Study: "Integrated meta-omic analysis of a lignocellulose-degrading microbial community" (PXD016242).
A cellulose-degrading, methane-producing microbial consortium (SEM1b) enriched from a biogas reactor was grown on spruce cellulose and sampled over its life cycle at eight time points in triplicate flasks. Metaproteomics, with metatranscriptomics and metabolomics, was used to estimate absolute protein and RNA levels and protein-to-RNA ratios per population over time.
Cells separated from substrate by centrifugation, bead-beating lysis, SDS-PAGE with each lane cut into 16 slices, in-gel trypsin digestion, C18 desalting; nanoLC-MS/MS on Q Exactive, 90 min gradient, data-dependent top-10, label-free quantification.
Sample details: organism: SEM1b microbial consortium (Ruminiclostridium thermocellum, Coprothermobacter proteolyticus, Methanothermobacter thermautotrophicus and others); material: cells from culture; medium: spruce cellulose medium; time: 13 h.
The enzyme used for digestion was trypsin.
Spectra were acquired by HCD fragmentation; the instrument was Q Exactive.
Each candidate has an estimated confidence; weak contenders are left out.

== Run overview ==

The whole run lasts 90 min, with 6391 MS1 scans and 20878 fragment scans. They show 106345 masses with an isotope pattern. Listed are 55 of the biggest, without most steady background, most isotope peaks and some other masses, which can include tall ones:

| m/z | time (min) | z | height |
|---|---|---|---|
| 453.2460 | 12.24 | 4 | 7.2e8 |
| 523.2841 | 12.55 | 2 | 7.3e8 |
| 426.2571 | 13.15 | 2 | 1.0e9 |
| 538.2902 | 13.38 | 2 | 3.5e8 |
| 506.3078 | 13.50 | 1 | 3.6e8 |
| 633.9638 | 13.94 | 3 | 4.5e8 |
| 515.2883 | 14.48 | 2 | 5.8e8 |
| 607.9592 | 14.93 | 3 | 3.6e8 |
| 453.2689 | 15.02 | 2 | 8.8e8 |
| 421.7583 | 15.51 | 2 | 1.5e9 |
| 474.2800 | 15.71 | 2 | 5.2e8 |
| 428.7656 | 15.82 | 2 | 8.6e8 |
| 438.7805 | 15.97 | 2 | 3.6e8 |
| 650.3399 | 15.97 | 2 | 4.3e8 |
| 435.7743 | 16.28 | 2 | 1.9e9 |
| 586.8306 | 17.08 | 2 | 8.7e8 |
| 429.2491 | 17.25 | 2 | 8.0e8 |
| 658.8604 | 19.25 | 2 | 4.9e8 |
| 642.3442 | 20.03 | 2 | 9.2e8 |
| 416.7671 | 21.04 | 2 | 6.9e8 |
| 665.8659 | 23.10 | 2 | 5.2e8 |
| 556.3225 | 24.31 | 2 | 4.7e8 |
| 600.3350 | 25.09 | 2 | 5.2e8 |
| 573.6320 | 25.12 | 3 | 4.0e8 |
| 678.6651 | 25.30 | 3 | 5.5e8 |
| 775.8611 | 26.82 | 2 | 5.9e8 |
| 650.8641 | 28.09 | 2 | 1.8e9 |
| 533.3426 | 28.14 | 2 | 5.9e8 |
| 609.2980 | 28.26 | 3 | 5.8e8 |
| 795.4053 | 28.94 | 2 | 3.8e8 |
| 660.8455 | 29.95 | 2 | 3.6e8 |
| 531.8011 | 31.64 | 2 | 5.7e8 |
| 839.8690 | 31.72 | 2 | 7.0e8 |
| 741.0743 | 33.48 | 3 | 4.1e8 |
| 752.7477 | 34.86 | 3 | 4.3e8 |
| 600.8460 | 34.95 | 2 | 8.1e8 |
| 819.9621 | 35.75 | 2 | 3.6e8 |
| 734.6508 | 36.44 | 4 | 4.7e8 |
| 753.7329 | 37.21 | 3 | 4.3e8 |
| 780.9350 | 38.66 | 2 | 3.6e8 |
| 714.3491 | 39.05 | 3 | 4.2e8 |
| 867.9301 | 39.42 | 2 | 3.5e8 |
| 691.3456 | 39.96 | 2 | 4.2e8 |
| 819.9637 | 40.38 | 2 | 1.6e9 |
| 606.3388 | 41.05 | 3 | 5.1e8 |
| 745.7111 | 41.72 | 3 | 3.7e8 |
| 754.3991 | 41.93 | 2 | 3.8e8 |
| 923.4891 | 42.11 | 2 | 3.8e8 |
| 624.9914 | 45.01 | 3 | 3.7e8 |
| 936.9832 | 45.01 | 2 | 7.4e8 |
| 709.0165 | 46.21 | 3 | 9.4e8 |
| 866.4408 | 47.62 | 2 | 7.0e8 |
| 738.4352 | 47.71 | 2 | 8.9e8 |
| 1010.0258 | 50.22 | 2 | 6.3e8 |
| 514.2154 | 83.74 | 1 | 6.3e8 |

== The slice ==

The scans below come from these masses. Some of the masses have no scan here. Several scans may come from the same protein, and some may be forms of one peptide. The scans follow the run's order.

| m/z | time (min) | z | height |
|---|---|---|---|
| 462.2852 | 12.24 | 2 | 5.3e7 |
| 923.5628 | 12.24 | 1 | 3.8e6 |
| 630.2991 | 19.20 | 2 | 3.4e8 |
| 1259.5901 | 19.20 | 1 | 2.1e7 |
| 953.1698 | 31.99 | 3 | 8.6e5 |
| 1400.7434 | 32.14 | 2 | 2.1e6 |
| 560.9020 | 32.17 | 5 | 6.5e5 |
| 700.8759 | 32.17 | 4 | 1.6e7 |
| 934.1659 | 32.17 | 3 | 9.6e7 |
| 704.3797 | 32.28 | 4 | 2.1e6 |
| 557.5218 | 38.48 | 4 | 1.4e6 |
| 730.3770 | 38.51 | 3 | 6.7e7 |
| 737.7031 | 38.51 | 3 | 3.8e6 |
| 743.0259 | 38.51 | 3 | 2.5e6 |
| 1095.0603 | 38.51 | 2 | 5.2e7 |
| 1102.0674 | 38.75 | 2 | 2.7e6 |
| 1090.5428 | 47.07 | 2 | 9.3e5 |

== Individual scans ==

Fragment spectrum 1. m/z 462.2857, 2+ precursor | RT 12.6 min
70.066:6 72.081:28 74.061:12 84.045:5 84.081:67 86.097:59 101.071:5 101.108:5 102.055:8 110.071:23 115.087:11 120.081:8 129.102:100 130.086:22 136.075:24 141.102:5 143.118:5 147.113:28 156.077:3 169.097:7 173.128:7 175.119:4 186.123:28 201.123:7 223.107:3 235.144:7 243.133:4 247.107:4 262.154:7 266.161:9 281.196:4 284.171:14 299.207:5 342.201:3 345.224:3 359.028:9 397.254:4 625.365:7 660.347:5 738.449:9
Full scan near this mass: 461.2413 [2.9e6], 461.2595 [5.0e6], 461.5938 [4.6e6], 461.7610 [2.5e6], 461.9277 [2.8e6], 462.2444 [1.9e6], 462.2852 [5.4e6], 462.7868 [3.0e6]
Fragment assignments:
72.081 → imm. V
84.045 → imm. E-H2O
84.081 → imm. K-NH3
86.097 → imm. L/I
101.108 → imm. K
102.055 → imm. E
110.071 → imm. H
129.102 → y1-H2O
130.086 → y1-NH3
147.113 → y1
169.097 → b2-NH3
186.123 → b2
243.133 → internal IE
266.161 → y2-H2O
281.196 → b3-H2O
284.171 → y2
299.207 → b3
342.201 → internal IEV
397.254 → y3
625.365 → y5
738.449 → y6
Top candidate: GKIEVIHK (prob. 99%)

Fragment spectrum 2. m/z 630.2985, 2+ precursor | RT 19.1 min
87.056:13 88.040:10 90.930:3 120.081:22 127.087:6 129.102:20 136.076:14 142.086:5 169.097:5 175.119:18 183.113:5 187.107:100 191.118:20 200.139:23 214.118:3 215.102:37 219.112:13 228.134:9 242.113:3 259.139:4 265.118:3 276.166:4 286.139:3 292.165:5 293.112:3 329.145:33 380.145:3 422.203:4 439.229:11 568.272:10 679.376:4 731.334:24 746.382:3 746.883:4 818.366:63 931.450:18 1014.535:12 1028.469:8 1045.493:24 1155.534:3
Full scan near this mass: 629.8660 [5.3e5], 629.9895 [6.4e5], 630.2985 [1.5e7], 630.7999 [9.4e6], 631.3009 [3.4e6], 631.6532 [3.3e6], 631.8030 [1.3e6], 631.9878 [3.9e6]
Fragment assignments:
87.056 → imm. N
88.040 → a1
136.076 → imm. Y
175.119 → y1
187.107 → a2
200.139 → internal NL-CO
214.118 → internal VN
215.102 → b2
228.134 → internal NL
259.139 → y2-NH3
265.118 → internal YT
276.166 → y2
293.112 → internal YE
329.145 → b3
380.145 → internal SYE
422.203 → y3-NH3
439.229 → y3
568.272 → y4
731.334 → y5
818.366 → y6
931.450 → y7
1028.469 → y8-NH3
1045.493 → y8
Top candidate: DVNLSYEYTR (prob. 99%)

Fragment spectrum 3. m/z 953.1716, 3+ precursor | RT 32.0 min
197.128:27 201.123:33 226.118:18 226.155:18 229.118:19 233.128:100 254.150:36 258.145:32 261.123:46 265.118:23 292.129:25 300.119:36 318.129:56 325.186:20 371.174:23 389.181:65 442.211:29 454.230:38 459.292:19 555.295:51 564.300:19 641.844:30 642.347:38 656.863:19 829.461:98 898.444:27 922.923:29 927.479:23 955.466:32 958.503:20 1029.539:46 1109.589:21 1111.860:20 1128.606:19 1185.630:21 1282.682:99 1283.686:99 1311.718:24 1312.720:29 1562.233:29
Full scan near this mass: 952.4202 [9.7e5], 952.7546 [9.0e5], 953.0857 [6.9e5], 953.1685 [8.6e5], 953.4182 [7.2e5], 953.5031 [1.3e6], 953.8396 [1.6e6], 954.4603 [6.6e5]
Fragment assignments:
197.128 → b2
254.150 → internal PGV
258.145 → y2-NH3
325.186 → internal PGVA
371.174 → internal PC(+57.02)L
442.211 → internal PC(+57.02)LA
454.230 → internal PGVAE
459.292 → y4
555.295 → b10-H2O^2+
564.300 → b10^2+
641.844 → y12^2+
642.347 → y12^2+ iso1
829.461 → y7
927.479 → b8
958.503 → y8
1029.539 → y9
1109.589 → b10-H2O
1128.606 → y10
1185.630 → y11
1282.682 → y12
1283.686 → y12 iso1
1311.718 → b12
1312.720 → b12 iso1
Top candidate: VPVSTK(+57.02)EELSLAYTPGVAEPC(+57.02)LAIQK (prob. 30%); else something else (prob. 70%)

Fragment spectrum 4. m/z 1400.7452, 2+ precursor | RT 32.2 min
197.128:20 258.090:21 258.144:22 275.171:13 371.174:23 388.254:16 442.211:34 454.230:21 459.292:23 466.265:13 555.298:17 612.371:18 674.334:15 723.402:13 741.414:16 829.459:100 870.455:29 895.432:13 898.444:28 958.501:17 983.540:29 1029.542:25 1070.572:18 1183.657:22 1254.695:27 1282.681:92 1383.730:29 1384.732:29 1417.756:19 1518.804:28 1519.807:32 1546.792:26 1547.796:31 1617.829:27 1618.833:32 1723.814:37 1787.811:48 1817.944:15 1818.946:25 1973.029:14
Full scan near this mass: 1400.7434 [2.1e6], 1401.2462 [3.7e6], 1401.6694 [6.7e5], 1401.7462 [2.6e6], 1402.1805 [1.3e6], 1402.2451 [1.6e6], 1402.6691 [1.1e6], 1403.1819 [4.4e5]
Fragment assignments:
197.128 → b2
258.090 → internal PC(+57.02)
258.144 → y2-NH3
275.171 → y2
371.174 → internal PC(+57.02)L
388.254 → y3
442.211 → internal PC(+57.02)LA
454.230 → internal PGVAE
459.292 → y4
466.265 → b5-H2O
555.298 → internal PC(+57.02)LAI
612.371 → b6
723.402 → b7-H2O
741.414 → b7
829.459 → y7
870.455 → b8
958.501 → y8
983.540 → b9
1029.542 → y9
1070.572 → b10
1183.657 → b11
1254.695 → b12
1282.681 → y12
1383.730 → y13
1384.732 → y13 iso1
1417.756 → b13
1518.804 → b14
1519.807 → b14 iso1
1546.792 → y14
1547.796 → y14 iso1
1617.829 → y15
1618.833 → y15 iso1
1817.944 → y17
1818.946 → y17 iso1
Top candidate: VPVSTKEELSLAYTPGVAEPC(+57.02)LAIQK (prob. 99%)

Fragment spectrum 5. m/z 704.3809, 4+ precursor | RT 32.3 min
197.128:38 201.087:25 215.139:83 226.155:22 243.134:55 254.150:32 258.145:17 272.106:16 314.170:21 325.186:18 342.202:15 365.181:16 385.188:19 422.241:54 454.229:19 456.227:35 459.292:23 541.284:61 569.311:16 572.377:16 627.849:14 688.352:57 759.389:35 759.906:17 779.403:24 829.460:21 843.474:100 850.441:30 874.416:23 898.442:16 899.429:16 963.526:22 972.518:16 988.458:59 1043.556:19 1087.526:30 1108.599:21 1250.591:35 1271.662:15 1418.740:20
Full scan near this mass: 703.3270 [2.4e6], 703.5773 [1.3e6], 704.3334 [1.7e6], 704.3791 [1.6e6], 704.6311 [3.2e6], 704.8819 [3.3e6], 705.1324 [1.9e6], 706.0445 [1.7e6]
Fragment assignments:
197.128 → b2
254.150 → internal PGV
258.145 → y2-NH3
325.186 → internal PGVA
385.188 → internal PC(+71.04)L
422.241 → y7^2+
454.229 → internal PGVAE
456.227 → internal PC(+71.04)LA
459.292 → y4
569.311 → internal PC(+71.04)LAI
572.377 → y5
627.849 → b12^2+
759.906 → b14^2+
843.474 → y7
972.518 → y8
1043.556 → y9
Top candidate: VPVSTKEELSLAYTPGVAEPC(+71.04)LAIQK (prob. 40%); else something else (prob. 60%)

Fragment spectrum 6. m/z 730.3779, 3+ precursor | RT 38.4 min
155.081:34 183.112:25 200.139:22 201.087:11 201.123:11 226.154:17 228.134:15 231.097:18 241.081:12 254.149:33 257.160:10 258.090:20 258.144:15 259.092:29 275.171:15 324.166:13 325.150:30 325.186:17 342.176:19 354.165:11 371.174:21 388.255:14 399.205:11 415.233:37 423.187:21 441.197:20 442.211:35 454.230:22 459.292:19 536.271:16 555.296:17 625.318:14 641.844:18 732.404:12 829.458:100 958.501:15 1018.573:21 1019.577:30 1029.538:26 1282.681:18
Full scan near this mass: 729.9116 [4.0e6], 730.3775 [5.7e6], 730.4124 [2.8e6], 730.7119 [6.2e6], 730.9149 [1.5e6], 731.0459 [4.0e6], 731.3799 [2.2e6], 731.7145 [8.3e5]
Against scan 4, this peptide measures about 611.36 Da lighter. Recurring here: scan 4's y2, y3, y4, y7, y8, y9 and y12. Shifted by that mass: that scan's b8 to 259.092 (b2 here).
Fragment assignments:
155.081 → internal PG
183.112 → internal LS-H2O
201.087 → internal AE
201.123 → internal LS
228.134 → internal GVA
231.097 → a2
241.081 → b2-H2O
254.149 → internal PGV
257.160 → y2-H2O
258.090 → internal PC(+57.02)
258.144 → y2-NH3
259.092 → b2
275.171 → y2
325.186 → internal PGVA
354.165 → b3-H2O
371.174 → internal PC(+57.02)L
388.255 → y3
415.233 → y7^2+
441.197 → b4-H2O
442.211 → internal PC(+57.02)LA
454.230 → internal PGVAE
459.292 → y4
555.296 → internal PC(+57.02)LAI
625.318 → b6-H2O
641.844 → y12^2+
732.404 → y6
829.458 → y7
958.501 → y8
1029.538 → y9
1282.681 → y12
Top candidate: EELSLAYTPGVAEPC(+57.02)LAIQK (prob. 90%)

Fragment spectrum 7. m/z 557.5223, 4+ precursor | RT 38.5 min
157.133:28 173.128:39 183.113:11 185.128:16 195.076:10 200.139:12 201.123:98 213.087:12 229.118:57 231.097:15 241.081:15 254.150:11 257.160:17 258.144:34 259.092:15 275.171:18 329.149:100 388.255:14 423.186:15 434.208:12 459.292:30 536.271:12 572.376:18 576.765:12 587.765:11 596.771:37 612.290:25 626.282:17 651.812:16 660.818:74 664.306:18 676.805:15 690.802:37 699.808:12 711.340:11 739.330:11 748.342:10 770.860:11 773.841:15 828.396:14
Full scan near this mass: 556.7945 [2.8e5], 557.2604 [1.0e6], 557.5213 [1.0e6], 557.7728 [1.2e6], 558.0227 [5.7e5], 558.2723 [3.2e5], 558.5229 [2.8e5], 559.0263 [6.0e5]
Fragment assignments:
231.097 → a2
241.081 → b2-H2O
254.150 → internal PGV
257.160 → y2-H2O
258.144 → y2-NH3
259.092 → b2
275.171 → y2
388.255 → y3
459.292 → y4
572.376 → y5
612.290 → y11^2+
651.812 → y12-H2O^2+
660.818 → y12^2+
711.340 → y13^2+
828.396 → y15^2+
Top candidate: EELSLAYTPGVAEPC(+57.02)LAIQK plus a calcium ion in place of two protons (+37.947 Da), site not determined (prob. 40%); else something else (prob. 60%)

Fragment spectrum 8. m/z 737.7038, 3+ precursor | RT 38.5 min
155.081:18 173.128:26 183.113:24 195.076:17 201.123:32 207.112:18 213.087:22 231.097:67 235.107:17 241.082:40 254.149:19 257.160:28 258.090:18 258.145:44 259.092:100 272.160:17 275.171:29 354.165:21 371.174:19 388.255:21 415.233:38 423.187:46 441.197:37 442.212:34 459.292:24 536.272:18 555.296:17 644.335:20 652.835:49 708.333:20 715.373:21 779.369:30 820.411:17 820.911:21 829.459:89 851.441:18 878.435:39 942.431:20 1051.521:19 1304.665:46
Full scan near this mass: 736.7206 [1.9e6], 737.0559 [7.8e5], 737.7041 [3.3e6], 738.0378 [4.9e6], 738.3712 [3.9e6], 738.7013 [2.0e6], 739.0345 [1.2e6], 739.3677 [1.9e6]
Fragment assignments:
155.081 → internal PG
173.128 → internal LS-CO
183.113 → internal LS-H2O
201.123 → internal LS
207.112 → internal AY-CO
231.097 → a2
235.107 → internal AY
241.082 → b2-H2O
254.149 → internal PGV
257.160 → y2-H2O
258.090 → internal PC(+57.02)
258.145 → y2-NH3
259.092 → b2
272.160 → internal SLA
275.171 → y2
354.165 → b3-H2O
371.174 → internal PC(+57.02)L
388.255 → y3
415.233 → y7^2+
441.197 → b4-H2O
442.212 → internal PC(+57.02)LA
459.292 → y4
555.296 → internal PC(+57.02)LAI
652.835 → y12^2+
715.373 → y6-NH3
820.411 → y15^2+
820.911 → y15^2+ iso1
829.459 → y7
1051.521 → y9
1304.665 → y12
Top candidate: EELSLAYTPGVAEPC(+57.02)LAIQK + a sodium ion in place of a proton (+21.982 Da) (site open) (prob. 40%); else something else (prob. 60%)

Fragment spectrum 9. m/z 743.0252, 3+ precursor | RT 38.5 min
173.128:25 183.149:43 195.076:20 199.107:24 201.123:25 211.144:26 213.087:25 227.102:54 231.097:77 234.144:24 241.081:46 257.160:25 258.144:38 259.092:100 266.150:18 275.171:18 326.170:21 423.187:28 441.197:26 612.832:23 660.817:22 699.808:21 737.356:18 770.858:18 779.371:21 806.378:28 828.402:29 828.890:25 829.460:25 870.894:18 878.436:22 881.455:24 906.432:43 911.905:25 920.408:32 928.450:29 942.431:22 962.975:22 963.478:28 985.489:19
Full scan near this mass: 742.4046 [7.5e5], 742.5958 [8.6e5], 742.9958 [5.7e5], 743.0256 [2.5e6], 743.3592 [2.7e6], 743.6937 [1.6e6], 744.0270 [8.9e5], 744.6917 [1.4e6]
Fragment assignments:
231.097 → a2
241.081 → b2-H2O
257.160 → y2-H2O
258.144 → y2-NH3
259.092 → b2
275.171 → y2
441.197 → b4-H2O
660.817 → y12^2+
737.356 → parent-NH3^3+
829.460 → y7
928.450 → y17^2+
Top candidate: EELSLAYTPGVAEPC(+57.02)LAIQK, carrying a calcium ion in place of two protons (+37.947 Da) at an undetermined site (prob. 40%); else something else (prob. 60%)

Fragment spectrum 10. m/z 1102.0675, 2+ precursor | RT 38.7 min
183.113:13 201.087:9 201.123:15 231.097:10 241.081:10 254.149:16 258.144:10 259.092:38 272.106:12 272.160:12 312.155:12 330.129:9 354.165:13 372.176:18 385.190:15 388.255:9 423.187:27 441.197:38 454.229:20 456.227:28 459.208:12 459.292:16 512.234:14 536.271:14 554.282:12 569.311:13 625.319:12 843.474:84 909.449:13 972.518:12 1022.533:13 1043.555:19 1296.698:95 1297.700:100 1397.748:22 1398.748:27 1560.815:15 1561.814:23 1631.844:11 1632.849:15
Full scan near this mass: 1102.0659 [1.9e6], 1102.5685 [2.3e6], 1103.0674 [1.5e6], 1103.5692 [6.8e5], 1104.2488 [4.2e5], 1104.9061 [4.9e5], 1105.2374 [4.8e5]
Compared with scan 6, the neutral mass is about 14.01 Da heavier. Shared peaks include scan 6's b2, y3 and y4. Moved by the same mass: that scan's y7 to 843.474, y8 to 972.518, y9 to 1043.555, y12 to 1296.698.
Fragment assignments:
183.113 → internal LS-H2O
201.087 → internal AE
201.123 → internal LS
231.097 → a2
241.081 → b2-H2O
254.149 → internal PGV
258.144 → y2-NH3
259.092 → b2
272.106 → internal PC(+71.04)
272.160 → internal SLA
354.165 → b3-H2O
372.176 → b3
385.190 → internal PC(+71.04)L
388.255 → y3
441.197 → b4-H2O
454.229 → internal PGVAE
456.227 → internal PC(+71.04)LA
459.208 → b4
459.292 → y4
554.282 → b5-H2O
569.311 → internal PC(+71.04)LAI
625.319 → b6-H2O
843.474 → y7
972.518 → y8
1043.555 → y9
1296.698 → y12
1297.700 → y12 iso1
1397.748 → y13
1398.748 → y13 iso1
1560.815 → y14
1561.814 → y14 iso1
1631.844 → y15
1632.849 → y15 iso1
Top candidate: EELSLAYTPGVAEPC(+71.04)LAIQK (prob. 70%); else something else (prob. 30%)

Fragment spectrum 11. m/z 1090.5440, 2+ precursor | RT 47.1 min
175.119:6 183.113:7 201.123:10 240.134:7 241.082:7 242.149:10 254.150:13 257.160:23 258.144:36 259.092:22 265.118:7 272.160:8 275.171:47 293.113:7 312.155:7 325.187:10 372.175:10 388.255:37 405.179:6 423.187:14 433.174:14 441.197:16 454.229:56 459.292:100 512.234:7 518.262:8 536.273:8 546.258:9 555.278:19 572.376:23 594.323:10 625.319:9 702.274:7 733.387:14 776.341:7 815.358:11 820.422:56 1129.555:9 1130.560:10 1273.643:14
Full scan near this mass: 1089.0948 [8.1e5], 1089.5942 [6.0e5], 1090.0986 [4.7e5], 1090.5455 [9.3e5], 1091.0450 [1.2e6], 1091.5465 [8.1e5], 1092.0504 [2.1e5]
Fragment assignments:
183.113 → internal LS-H2O
201.123 → internal LS
241.082 → b2-H2O
242.149 → internal IQ
254.150 → internal PGV
257.160 → y2-H2O
258.144 → y2-NH3
259.092 → b2
265.118 → internal YT
272.160 → internal SLA
275.171 → y2
325.187 → internal PGVA
372.175 → b3
388.255 → y3
433.174 → internal PC(+47.98)LA
441.197 → b4-H2O
454.229 → internal PGVAE
459.292 → y4
546.258 → internal PC(+47.98)LAI
572.376 → y5
625.319 → b6-H2O
820.422 → y7
1273.643 → y12
Top candidate: EELSLAYTPGVAEPC(+47.98)LAIQK (prob. 40%); else something else (prob. 60%)

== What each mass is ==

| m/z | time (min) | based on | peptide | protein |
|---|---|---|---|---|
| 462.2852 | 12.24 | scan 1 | GKIEVIHK | Malic protein NAD-binding protein (A3DCA3) |
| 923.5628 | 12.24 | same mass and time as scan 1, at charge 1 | GKIEVIHK | Malic protein NAD-binding protein (A3DCA3) |
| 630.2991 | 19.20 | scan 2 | DVNLSYEYTR | Malic protein NAD-binding protein (A3DCA3) |
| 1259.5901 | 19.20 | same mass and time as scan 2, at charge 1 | DVNLSYEYTR | Malic protein NAD-binding protein (A3DCA3) |
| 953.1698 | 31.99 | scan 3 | VPVSTK(+57.02)EELSLAYTPGVAEPC(+57.02)LAIQK (only a guess) | Malic protein NAD-binding protein (A3DCA3), if the peptide is right |
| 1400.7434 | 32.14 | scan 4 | VPVSTKEELSLAYTPGVAEPC(+57.02)LAIQK | Malic protein NAD-binding protein (A3DCA3) |
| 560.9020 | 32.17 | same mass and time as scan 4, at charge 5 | VPVSTKEELSLAYTPGVAEPC(+57.02)LAIQK | Malic protein NAD-binding protein (A3DCA3) |
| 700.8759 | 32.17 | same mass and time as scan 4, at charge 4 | VPVSTKEELSLAYTPGVAEPC(+57.02)LAIQK | Malic protein NAD-binding protein (A3DCA3) |
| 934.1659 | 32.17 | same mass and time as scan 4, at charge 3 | VPVSTKEELSLAYTPGVAEPC(+57.02)LAIQK | Malic protein NAD-binding protein (A3DCA3) |
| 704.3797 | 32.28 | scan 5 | VPVSTKEELSLAYTPGVAEPC(+71.04)LAIQK (only a guess) | Malic protein NAD-binding protein (A3DCA3), if the peptide is right |
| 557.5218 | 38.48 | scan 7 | EELSLAYTPGVAEPC(+57.02)LAIQK + a calcium ion in place of two protons (+37.947 Da) (site open) (only a guess) | Malic protein NAD-binding protein (A3DCA3), if the peptide is right |
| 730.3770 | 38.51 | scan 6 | EELSLAYTPGVAEPC(+57.02)LAIQK | Malic protein NAD-binding protein (A3DCA3) |
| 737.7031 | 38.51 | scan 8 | EELSLAYTPGVAEPC(+57.02)LAIQK plus a sodium ion in place of a proton (+21.982 Da), site not determined (only a guess) | Malic protein NAD-binding protein (A3DCA3), if the peptide is right |
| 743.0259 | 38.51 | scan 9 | EELSLAYTPGVAEPC(+57.02)LAIQK, carrying a calcium ion in place of two protons (+37.947 Da) at an undetermined site (only a guess) | Malic protein NAD-binding protein (A3DCA3), if the peptide is right |
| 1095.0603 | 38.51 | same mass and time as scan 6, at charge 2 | EELSLAYTPGVAEPC(+57.02)LAIQK | Malic protein NAD-binding protein (A3DCA3) |
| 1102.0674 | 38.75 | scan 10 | EELSLAYTPGVAEPC(+71.04)LAIQK (uncertain) | Malic protein NAD-binding protein (A3DCA3), if the peptide is right |
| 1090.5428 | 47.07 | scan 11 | EELSLAYTPGVAEPC(+47.98)LAIQK (only a guess) | Malic protein NAD-binding protein (A3DCA3), if the peptide is right |

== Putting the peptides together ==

- Scans 1, 2, 4 and 6: 4 peptides of Malic protein NAD-binding protein (Cthe_0344, A3DCA3, Acetivibrio thermocellus). These scans cover residues 16-59 of its 390 residues. Scans 3, 5, 7, 8, 9, 10 and 11 may belong here too.